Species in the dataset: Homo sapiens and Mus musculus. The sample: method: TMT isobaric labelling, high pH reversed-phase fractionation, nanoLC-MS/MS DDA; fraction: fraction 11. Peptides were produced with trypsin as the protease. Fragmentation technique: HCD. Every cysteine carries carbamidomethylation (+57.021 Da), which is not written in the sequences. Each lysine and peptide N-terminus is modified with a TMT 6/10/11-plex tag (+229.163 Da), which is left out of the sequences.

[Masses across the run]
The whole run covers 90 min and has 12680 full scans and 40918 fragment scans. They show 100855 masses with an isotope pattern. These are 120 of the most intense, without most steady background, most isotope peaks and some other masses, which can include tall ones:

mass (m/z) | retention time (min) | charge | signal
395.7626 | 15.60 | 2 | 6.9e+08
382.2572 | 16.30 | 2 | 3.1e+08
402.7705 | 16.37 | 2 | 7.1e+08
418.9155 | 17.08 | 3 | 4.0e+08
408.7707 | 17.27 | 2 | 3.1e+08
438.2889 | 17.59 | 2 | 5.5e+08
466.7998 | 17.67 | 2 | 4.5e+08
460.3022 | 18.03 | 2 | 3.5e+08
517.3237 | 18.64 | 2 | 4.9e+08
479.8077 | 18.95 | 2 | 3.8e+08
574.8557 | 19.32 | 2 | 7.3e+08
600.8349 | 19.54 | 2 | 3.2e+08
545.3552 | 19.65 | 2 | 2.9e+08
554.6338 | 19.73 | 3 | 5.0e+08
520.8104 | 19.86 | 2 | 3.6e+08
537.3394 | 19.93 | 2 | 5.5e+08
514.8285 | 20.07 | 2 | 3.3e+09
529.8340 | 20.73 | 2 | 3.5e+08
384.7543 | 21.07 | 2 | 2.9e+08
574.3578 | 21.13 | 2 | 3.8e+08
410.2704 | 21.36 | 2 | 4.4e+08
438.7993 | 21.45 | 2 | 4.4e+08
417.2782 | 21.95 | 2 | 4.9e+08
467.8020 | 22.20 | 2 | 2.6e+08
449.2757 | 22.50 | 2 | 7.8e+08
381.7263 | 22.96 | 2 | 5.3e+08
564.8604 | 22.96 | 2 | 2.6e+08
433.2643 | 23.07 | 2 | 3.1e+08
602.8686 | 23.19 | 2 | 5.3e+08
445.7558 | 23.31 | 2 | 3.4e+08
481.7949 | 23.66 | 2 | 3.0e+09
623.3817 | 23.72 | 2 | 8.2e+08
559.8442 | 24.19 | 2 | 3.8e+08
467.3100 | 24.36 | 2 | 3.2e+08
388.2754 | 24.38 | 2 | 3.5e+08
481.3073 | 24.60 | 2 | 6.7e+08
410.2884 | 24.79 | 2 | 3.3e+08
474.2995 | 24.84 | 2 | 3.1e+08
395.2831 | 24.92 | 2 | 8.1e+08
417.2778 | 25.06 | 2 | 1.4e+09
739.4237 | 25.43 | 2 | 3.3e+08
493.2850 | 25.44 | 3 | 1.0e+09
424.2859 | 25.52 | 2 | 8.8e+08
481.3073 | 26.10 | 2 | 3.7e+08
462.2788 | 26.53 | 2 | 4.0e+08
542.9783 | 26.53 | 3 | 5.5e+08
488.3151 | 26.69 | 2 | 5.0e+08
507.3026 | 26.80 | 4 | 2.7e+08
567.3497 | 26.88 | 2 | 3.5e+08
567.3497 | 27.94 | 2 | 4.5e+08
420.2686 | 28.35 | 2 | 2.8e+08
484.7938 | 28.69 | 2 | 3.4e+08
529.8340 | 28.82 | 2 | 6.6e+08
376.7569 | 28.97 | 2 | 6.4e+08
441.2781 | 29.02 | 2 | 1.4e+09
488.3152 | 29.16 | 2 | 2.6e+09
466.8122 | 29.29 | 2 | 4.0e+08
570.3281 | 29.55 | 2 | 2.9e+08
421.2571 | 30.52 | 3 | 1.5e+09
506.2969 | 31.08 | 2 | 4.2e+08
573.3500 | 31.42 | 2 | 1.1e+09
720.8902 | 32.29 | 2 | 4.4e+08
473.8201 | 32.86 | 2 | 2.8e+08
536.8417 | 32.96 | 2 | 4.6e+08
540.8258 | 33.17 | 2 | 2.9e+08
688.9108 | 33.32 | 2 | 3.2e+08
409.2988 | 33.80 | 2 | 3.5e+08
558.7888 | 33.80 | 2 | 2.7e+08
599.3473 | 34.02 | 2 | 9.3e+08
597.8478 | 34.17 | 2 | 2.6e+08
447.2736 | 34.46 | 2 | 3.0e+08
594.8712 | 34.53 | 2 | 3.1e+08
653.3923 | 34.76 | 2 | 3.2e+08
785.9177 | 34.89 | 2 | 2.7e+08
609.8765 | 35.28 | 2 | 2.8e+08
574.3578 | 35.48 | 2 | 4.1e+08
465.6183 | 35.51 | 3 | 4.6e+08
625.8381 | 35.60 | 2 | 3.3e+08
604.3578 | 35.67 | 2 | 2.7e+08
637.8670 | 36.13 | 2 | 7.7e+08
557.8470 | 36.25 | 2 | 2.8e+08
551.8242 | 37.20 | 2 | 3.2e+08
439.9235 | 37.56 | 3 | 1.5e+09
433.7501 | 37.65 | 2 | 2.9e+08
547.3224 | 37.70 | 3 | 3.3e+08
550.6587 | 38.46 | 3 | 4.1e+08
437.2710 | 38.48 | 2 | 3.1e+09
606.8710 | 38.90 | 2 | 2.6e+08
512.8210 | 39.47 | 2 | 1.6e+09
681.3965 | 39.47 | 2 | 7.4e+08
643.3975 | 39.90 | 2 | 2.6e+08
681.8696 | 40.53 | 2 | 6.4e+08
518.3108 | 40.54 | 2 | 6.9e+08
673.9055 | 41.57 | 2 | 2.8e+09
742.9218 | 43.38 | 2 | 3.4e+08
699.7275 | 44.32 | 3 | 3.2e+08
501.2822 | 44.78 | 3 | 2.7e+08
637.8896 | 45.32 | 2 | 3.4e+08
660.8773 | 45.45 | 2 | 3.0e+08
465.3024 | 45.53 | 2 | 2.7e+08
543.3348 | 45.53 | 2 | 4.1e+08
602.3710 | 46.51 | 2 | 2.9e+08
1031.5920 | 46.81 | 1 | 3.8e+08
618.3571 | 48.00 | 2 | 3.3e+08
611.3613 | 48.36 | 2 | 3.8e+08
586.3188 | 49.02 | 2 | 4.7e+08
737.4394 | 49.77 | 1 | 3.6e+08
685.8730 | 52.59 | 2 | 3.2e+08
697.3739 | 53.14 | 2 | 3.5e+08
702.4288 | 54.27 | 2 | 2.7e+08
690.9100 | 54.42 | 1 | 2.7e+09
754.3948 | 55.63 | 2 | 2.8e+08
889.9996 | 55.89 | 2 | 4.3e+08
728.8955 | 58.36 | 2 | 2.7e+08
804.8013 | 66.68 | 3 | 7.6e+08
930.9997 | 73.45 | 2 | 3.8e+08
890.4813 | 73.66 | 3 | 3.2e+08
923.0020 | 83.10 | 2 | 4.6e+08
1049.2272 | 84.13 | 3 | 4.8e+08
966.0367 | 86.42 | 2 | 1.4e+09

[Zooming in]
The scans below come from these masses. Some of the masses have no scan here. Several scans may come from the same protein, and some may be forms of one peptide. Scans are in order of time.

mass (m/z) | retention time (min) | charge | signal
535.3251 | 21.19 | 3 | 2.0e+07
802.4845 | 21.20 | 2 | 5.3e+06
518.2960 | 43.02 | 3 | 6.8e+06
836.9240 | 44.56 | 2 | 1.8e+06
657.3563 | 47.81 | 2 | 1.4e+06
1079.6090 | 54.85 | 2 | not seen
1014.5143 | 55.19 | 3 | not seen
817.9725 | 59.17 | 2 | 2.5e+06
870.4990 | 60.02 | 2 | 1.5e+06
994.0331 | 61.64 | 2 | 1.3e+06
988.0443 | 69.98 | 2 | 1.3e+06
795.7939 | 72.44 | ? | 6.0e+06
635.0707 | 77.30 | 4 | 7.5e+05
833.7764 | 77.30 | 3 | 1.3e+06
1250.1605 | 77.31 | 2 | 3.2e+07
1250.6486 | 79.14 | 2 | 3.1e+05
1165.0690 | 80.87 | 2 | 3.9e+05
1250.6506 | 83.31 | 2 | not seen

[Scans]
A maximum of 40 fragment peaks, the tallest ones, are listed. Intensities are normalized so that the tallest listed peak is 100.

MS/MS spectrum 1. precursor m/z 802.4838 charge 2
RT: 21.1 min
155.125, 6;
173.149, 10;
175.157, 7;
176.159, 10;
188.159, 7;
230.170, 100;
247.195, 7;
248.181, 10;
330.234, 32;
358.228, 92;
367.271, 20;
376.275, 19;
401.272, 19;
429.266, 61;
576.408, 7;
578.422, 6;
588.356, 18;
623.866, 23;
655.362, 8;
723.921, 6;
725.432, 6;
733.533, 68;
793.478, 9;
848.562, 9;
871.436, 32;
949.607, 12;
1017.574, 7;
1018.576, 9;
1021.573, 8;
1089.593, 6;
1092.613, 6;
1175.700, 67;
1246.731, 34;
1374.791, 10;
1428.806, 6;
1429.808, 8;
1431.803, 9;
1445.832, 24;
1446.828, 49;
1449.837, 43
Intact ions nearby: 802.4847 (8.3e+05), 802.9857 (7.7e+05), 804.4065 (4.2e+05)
Peptide candidates:
* QAPETDKK [99%]
Source protein: Protein LYRIC (Mtdh, Q80WJ7)
What each peak is:
tag ion 230.170
a1 330.234
b1 358.228
y1 376.275
a2 401.272
b2 429.266
y6++ 588.356
b4 655.362
y2 733.533
p-H2O++ 793.478
y3 848.562
b6 871.436
y4 949.607
y6 1175.700
y7 1246.731

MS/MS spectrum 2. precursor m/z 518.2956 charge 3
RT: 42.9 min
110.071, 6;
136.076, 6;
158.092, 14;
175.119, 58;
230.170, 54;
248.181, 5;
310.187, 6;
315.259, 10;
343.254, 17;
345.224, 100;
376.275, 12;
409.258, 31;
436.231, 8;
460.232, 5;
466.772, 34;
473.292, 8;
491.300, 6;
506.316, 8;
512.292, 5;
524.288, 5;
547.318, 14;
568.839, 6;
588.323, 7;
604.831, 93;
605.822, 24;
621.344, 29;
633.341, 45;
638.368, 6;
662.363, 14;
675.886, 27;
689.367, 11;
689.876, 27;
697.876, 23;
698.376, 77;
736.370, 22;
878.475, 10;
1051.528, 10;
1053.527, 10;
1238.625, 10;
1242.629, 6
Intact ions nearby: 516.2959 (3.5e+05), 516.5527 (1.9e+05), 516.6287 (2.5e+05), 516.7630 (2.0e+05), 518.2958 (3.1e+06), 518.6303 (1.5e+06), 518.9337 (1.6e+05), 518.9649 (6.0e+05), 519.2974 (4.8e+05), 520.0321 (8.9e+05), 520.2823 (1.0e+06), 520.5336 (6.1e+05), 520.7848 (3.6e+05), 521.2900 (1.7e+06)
Peptide candidates:
* LYDDKDGLR [99%]
Source protein: Splicing factor 3A subunit 3 (Sf3a3, Q9D554)
What each peak is:
imm(Y) 136.076
y1-NH3 158.092
y1 175.119
tag ion 230.170
a1 315.259
b1 343.254
y3 345.224
y5++ 409.258
y6++ 466.772
internal-DK 473.292
b2 506.316
p-H2O+++ 512.292
y7++ 524.288
b5++ 547.318
internal-DDK 588.323
b6++ 604.831
y8++ 605.822
b3 621.344
b7++ 633.341
b4 736.370

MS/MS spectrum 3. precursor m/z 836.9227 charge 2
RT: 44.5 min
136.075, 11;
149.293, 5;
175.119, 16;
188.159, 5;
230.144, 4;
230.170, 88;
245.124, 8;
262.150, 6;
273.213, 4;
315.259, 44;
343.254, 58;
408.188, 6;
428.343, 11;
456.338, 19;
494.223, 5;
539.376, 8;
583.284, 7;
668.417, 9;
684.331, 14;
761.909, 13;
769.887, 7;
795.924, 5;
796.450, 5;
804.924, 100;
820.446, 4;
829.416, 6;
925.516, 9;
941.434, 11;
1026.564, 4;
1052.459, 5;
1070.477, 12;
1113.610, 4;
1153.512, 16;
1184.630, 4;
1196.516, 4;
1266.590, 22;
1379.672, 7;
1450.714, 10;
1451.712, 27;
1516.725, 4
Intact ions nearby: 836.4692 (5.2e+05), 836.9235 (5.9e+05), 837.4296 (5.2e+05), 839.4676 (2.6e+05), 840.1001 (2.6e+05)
Peptide candidates:
* LLM[Oxidation]EQETSAYSR [99%]
Source protein: Peroxisomal membrane protein 11B (Pex11b, Q9Z210)
What each peak is:
imm(Y) 136.075
y1 175.119
tag ion 230.170
y2-NH3 245.124
y2 262.150
a1 315.259
b1 343.254
y3-NH3 408.188
a2 428.343
b2 456.338
b3-CH4SO 539.376
y5 583.284
b4-CH4SO 668.417
y6 684.331
p-CH4SO++ 804.924
b6-CH4SO 925.516
y8 941.434
b7-CH4SO 1026.564
y9-H2O 1052.459
y9 1070.477
y10-CH4SO 1153.512
b9-CH4SO 1184.630
y11-CH4SO 1266.590

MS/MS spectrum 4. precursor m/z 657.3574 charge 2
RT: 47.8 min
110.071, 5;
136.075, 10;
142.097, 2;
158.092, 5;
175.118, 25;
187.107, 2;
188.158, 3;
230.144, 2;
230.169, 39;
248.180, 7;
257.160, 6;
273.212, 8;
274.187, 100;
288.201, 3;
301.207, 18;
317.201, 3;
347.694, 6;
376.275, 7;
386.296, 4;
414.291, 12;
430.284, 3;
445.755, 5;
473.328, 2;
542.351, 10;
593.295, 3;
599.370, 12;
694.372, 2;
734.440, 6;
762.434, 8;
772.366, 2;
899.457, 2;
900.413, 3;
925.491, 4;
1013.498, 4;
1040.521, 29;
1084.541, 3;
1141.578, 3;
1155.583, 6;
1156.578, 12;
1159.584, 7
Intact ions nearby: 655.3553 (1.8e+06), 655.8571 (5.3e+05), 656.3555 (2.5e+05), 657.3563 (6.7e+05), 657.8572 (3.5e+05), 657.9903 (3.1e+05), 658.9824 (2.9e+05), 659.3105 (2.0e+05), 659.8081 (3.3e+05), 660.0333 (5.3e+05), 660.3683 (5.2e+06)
Peptide candidates:
* ALQGYYDVR [99%]
Source protein: Serine hydrolase-like protein (Serhl, Q9EPB5)
What each peak is:
imm(Y) 136.075
y1-NH3 158.092
y1 175.118
tag ion 230.169
y2-NH3 257.160
a1 273.212
y2 274.187
b1 301.207
a2 386.296
b2 414.291
b3 542.351
b4 599.370
a5 734.440
b5 762.434
y6 772.366
y7 900.413
b6 925.491
y8 1013.498
b7 1040.521

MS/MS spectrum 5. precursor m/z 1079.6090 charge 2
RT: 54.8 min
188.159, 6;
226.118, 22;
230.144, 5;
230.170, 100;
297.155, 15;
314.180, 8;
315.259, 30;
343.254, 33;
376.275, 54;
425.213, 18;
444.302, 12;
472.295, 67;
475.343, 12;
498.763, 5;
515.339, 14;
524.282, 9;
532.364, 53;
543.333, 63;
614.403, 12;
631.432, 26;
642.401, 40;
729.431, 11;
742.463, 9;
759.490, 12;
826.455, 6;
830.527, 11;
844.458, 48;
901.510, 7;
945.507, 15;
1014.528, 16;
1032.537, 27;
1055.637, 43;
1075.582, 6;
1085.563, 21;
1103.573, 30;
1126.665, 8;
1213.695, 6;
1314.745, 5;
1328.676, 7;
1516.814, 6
Peptide candidates:
* IEAVSDTSAPQAQVGVK [99%]
Source protein: RNA polymerase II-associated protein 3 (Rpap3, Q9D706)
What each peak is:
internal-PQ 226.118
tag ion 230.170
internal-APQ 297.155
a1 315.259
b1 343.254
y1 376.275
internal-PQAQ 425.213
a2 444.302
b2 472.295
y2 475.343
a3 515.339
internal-PQAQV 524.282
y3 532.364
b3 543.333
y4-NH3 614.403
y4 631.432
b4 642.401
b5 729.431
y5-NH3 742.463
y5 759.490
b6-H2O 826.455
y6 830.527
b6 844.458
b7 945.507
b8-H2O 1014.528
b8 1032.537
y8 1055.637
a9 1075.582
b9-H2O 1085.563
b9 1103.573
y9 1126.665
y11 1314.745
b11 1328.676
y13 1516.814

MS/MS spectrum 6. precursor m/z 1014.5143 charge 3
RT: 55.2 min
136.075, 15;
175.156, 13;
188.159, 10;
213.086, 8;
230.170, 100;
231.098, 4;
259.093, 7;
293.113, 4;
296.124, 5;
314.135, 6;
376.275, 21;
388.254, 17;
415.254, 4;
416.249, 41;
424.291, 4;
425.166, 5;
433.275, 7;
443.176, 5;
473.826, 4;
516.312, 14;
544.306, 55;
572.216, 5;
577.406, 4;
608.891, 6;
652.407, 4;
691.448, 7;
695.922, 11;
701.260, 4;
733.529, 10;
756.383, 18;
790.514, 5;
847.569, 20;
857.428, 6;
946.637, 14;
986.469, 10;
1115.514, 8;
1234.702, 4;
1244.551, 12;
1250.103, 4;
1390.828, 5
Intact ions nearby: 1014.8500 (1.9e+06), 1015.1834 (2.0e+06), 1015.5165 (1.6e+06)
Peptide candidates:
* WQPDTEEEYEDSSGNVVNKK [99%]
Source protein: Splicing factor 3A subunit 3 (Sf3a3, Q9D554)
What each peak is:
imm(Y) 136.075
internal-PD 213.086
tag ion 230.170
internal-TE 231.098
internal-EE 259.093
internal-EY 293.113
internal-PDT-H2O 296.124
internal-PDT 314.135
y1 376.275
a1 388.254
b1 416.249
y3++ 424.291
internal-PDTE 443.176
y4++ 473.826
a2 516.312
b2 544.306
internal-PDTEE 572.216
y7++ 608.891
y8++ 652.407
y9++ 695.922
internal-PDTEEE 701.260
y2 733.529
b4 756.383
y3 847.569
b5 857.428
y4 946.637
b6 986.469
b7 1115.514
b8 1244.551
y9 1390.828

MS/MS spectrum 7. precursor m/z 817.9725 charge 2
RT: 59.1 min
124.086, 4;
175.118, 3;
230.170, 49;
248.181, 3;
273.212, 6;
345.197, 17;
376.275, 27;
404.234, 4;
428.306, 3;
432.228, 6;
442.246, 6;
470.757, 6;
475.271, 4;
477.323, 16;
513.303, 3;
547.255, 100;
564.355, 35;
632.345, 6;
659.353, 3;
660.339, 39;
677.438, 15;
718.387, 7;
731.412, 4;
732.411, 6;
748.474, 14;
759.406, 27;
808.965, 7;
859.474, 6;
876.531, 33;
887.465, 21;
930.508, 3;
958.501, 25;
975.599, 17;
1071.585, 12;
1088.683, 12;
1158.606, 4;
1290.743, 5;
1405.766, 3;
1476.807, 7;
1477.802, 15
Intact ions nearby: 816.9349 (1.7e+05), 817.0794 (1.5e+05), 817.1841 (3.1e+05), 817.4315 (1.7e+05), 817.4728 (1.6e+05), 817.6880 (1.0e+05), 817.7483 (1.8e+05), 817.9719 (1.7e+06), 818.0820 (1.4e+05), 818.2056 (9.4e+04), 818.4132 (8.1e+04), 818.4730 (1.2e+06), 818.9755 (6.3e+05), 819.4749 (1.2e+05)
Peptide candidates:
* DSDIVGAAISTK [99%]
Source protein: XK-related protein 7 (Xkr7, Q5GH64)
What each peak is:
tag ion 230.170
b1 345.197
y1 376.275
a2 404.234
b2 432.228
y2 477.323
b3 547.255
y3 564.355
a4 632.345
b4 660.339
y4 677.438
a5 731.412
y5 748.474
b5 759.406
p-H2O++ 808.965
a7 859.474
y7 876.531
b7 887.465
a8 930.508
b8 958.501
y8 975.599
b9 1071.585
y9 1088.683
y11 1290.743

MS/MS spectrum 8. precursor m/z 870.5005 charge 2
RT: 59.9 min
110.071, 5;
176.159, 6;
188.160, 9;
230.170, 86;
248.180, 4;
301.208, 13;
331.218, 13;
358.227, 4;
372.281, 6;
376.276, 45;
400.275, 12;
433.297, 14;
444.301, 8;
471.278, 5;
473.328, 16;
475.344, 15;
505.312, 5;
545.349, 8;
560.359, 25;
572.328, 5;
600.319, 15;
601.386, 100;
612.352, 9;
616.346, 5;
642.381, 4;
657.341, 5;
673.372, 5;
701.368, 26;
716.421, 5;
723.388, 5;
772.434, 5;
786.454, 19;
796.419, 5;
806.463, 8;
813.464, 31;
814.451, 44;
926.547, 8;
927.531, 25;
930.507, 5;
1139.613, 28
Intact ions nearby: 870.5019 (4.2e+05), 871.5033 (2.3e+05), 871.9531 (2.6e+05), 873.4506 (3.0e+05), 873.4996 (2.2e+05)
Peptide candidates:
* PGSETIIPDPAGK [99%]
Source protein: Peroxiredoxin-4 (Prdx4, O08807)
What each peak is:
tag ion 230.170
y1 376.276
y2 433.297
b3 471.278
a4 572.328
b4 600.319
y4 601.386
a5 673.372
b5 701.368
y5 716.421
a6 786.454
y6 813.464
b6 814.451
y7 926.547
b7 927.531
b9 1139.613

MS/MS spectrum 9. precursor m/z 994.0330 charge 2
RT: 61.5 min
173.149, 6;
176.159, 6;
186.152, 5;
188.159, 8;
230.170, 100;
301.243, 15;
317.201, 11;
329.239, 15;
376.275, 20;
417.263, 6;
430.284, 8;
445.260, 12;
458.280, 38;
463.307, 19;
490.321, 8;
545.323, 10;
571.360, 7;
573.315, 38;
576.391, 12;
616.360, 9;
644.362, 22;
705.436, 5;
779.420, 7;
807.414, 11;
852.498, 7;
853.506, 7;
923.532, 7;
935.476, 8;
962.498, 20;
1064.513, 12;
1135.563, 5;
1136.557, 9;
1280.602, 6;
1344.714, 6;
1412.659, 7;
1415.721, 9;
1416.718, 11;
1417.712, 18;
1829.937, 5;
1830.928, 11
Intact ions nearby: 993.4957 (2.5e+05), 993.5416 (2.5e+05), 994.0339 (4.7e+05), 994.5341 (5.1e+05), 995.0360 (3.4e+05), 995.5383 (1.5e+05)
Peptide candidates:
* SQQAYQEAFEISK [99%]
Source protein: 14-3-3 protein zeta/delta (Ywhaz, P63101) (or a close relative)
What each peak is:
tag ion 230.170
b1 317.201
y1 376.275
a2 417.263
b2 445.260
y2 463.307
a3 545.323
b3 573.315
y3 576.391
a4 616.360
b4 644.362
y4 705.436
a5 779.420
b5 807.414
y5 852.498
y5 isotope 853.506
y6 923.532
b6 935.476
b7 1064.513
b8 1135.563

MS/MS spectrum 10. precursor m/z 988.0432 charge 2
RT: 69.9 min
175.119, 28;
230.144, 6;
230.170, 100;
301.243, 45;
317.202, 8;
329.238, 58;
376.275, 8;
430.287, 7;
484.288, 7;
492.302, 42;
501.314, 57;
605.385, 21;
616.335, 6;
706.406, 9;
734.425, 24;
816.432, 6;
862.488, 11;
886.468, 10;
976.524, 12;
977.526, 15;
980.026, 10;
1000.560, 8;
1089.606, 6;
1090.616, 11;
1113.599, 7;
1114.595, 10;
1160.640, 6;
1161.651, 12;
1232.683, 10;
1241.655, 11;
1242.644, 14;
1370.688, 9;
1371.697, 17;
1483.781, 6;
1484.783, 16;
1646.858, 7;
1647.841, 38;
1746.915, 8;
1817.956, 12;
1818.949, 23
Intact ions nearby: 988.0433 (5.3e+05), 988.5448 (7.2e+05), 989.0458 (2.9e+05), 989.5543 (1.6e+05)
Peptide candidates:
* VYLEQNLAAQDNVLR [99%]
Source protein: Tyrosine-protein phosphatase non-receptor type 23 (Ptpn23, Q6PB44)
What each peak is:
y1 175.119
tag ion 230.170
a1 301.243
b1 329.238
y4-NH3 484.288
b2 492.302
y4 501.314
b3 605.385
y5 616.335
b4 734.425
b5 862.488
y8 886.468
b6 976.524
b7 1089.606
y10 1113.599
y10 isotope 1114.595
b8 1160.640
y11 1241.655
y12 1370.688
y13 1483.781
y14 1646.858

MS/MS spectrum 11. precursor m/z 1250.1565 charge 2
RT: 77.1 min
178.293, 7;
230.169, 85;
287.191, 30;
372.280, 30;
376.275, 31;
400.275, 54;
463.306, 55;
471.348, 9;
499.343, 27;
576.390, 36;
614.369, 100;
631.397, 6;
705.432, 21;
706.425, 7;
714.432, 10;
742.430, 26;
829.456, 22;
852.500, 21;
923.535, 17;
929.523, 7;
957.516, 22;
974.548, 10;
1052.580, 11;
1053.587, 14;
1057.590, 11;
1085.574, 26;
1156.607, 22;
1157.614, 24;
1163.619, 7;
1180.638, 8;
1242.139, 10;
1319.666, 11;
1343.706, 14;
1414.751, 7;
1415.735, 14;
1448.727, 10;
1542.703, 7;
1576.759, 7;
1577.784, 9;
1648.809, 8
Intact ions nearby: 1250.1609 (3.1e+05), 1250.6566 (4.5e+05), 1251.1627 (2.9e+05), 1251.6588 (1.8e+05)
Against scan 9, this peptide measures about 512.25 Da heavier. The peaks in common include scan 9's y1, y2, y3, y4, y5 and y6. Shifted by that mass: scan 9's b1 to 829.456 (b6 here), b2 to 957.516 (b7 here), b3 to 1085.574 (b8 here), b4 to 1156.607 (b9 here), b5 to 1319.666 (b10 here).
Peptide candidates:
* GIVDQSQQAYQEAFEISK [99%]
Source protein: 14-3-3 protein zeta/delta (Ywhaz, P63101)
What each peak is:
tag ion 230.169
b1 287.191
a2 372.280
y1 376.275
b2 400.275
y2 463.306
a3 471.348
b3 499.343
y3 576.390
b4 614.369
y4 705.432
a5 714.432
b5 742.430
b6 829.456
y5 852.500
y6 923.535
a7 929.523
b7 957.516
y7 1052.580
y7 isotope 1053.587
b8 1085.574
b9 1156.607
b9 isotope 1157.614
y8-NH3 1163.619
y8 1180.638
b10 1319.666
y9 1343.706

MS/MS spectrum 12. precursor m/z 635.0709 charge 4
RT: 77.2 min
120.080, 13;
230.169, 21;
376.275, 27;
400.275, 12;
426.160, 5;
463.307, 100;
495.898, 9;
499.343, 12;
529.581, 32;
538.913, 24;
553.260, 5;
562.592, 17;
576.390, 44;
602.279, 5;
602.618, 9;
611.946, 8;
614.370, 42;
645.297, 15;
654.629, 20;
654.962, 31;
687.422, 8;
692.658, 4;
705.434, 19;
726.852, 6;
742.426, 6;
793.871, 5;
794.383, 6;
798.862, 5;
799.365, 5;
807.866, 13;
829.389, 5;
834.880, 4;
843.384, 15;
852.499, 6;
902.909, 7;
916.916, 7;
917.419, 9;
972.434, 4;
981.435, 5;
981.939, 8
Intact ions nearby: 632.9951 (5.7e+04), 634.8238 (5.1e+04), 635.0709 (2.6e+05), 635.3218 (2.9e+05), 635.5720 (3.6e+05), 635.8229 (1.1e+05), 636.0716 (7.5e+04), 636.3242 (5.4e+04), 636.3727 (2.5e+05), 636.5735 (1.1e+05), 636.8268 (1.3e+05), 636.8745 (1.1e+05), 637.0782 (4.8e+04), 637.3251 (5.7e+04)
Compared with scan 11, this peptide measures about 37.96 Da heavier. Shared peaks include that scan's b3, b4, b5, y1, y2, y3, y4 and y5.
Peptide candidates:
* GIVDQSQQAYQEAFEISK with a calcium ion in place of two protons (+37.947 Da); the site is not settled [90%]
Source protein: 14-3-3 protein zeta/delta (Ywhaz, P63101)
What each peak is:
imm(F) 120.080
tag ion 230.169
y1 376.275
b2 400.275
y2 463.307
b3 499.343
y3 576.390
b4 614.370
y4-H2O 687.422
y4 705.434
y10++ 726.852
b5 742.426
y5 852.499

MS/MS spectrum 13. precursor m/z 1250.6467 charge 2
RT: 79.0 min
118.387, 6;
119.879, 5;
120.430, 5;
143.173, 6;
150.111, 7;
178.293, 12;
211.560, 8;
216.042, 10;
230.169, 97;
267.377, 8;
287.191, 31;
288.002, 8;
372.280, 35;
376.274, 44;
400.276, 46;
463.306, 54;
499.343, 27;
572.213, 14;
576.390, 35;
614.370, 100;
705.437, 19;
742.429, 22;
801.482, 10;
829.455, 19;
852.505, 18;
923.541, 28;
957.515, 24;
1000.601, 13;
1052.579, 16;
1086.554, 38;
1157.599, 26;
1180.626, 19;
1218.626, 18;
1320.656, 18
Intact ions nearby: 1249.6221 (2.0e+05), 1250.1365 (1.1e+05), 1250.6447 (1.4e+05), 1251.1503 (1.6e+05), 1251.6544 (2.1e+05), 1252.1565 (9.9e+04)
Against scan 11, this peptide measures about 0.98 Da heavier. The peaks in common include scan 11's y1, y2, y3, y4, y5, y6, y7 and y8. Moved by the same mass: scan 11's b8 to 1086.554, b9 to 1157.599, b10 to 1320.656.
Peptide candidates:
* GIVDQSQQ[Deamidated]AYQEAFEISK [95%]
Source protein: 14-3-3 protein zeta/delta (Ywhaz, P63101)
What each peak is:
tag ion 230.169
b1 287.191
a2 372.280
y1 376.274
b2 400.276
y2 463.306
b3 499.343
y3 576.390
b4 614.370
y4 705.437
b5 742.429
b6 829.455
y5 852.505
y6 923.541
b7 957.515
y7 1052.579
b8 1086.554
b9 1157.599
y8 1180.626
b10 1320.656

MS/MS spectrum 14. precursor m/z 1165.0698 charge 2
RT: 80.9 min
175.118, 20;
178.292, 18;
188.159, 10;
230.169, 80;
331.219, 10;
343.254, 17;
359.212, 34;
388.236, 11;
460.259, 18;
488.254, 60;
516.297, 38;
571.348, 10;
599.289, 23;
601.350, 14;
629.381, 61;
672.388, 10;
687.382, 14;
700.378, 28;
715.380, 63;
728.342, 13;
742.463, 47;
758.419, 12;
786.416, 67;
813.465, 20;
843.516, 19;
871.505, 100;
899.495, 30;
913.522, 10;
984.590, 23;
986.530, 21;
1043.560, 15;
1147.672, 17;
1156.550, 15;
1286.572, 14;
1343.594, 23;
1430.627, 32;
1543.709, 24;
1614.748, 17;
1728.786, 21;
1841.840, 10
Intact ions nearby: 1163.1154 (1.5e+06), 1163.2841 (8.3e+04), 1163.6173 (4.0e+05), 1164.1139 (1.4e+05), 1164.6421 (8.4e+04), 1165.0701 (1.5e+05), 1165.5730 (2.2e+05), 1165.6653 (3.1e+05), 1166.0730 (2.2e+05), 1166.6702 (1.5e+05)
Peptide candidates:
* EELNAISGPNEFAEFYNR [99%]
Source protein: Splicing factor 3A subunit 3 (Sf3a3, Q9D554)
What each peak is:
y1 175.118
tag ion 230.169
a1 331.219
b1 359.212
a2 460.259
b2 488.254
y4 599.289
a4 687.382
b4 715.380
a5 758.419
b5 786.416
a6 871.505
b6 899.495
b7 986.530
b8 1043.560
p-NH3++ 1156.550
y10 1286.572
y11 1343.594
y12 1430.627
y13 1543.709
y14 1614.748
y15 1728.786

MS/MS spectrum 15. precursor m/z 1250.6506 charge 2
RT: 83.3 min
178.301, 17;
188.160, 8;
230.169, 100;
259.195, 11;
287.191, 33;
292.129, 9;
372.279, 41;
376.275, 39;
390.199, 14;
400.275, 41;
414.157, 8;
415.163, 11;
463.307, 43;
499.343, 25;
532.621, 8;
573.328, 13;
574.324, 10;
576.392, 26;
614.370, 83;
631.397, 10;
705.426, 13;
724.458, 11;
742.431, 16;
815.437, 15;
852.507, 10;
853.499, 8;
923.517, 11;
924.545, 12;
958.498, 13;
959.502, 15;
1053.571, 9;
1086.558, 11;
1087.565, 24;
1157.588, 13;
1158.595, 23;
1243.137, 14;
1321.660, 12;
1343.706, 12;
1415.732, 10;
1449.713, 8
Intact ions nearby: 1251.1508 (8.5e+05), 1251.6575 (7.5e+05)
Same precursor as scan 13, but 4 min later. A modification may sit on another residue here, which would move the fragments between the two sites. Recurring here: that scan's b5, b8, b9, y1, y2, y3, y4 and y5.
Peptide candidates:
* GIVDQSQ[Deamidated]QAYQEAFEISK [90%]
Source protein: 14-3-3 protein zeta/delta (Ywhaz, P63101)
What each peak is:
tag ion 230.169
a1 259.195
b1 287.191
internal-YQ 292.129
a2 372.279
y1 376.275
internal-FEI 390.199
b2 400.275
y2 463.307
b3 499.343
y3 576.392
b4 614.370
y4 705.426
b5 742.431
y5 852.507
b7 958.498
b7 isotope 959.502
b8 1086.558
b9 1157.588
y9 1343.706

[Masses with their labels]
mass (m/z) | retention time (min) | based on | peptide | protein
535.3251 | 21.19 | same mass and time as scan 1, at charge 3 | QAPETDKK | Mtdh
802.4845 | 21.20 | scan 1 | QAPETDKK | Mtdh
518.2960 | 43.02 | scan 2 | LYDDKDGLR | Sf3a3
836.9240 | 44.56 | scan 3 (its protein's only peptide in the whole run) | LLM[Oxidation]EQETSAYSR | Pex11b (rests on one peptide)
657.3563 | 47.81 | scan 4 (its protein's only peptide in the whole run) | ALQGYYDVR | Serhl (rests on one peptide)
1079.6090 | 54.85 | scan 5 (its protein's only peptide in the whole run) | IEAVSDTSAPQAQVGVK | Rpap3 (rests on one peptide)
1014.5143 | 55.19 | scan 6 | WQPDTEEEYEDSSGNVVNKK | Sf3a3
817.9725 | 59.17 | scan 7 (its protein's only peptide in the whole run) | DSDIVGAAISTK | Xkr7 (rests on one peptide)
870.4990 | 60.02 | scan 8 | PGSETIIPDPAGK | Prdx4
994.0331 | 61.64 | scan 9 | SQQAYQEAFEISK | Ywhaz (or a close relative)
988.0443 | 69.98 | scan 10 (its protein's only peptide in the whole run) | VYLEQNLAAQDNVLR | Ptpn23 (rests on one peptide)
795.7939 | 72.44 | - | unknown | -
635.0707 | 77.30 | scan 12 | GIVDQSQQAYQEAFEISK with a calcium ion in place of two protons (+37.947 Da); the site is not settled | Ywhaz
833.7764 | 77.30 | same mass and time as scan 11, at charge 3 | GIVDQSQQAYQEAFEISK | Ywhaz
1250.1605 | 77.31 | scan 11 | GIVDQSQQAYQEAFEISK | Ywhaz
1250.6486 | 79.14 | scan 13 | GIVDQSQQ[Deamidated]AYQEAFEISK | Ywhaz
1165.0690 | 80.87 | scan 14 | EELNAISGPNEFAEFYNR | Sf3a3
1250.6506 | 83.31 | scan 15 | GIVDQSQ[Deamidated]QAYQEAFEISK | Ywhaz

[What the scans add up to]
- Scans 2, 6 and 14: 3 peptides of Splicing factor 3A subunit 3 (Sf3a3, Q9D554). These scans cover residues 60-68, 70-87 and 471-490 of its 501 residues.
- Scans 9, 11, 12, 13 and 15: 2 peptides of 14-3-3 protein zeta/delta (Ywhaz, P63101). These scans cover residues 140-157 of its 245 residues. 1 of the peptides could also come from a close relative.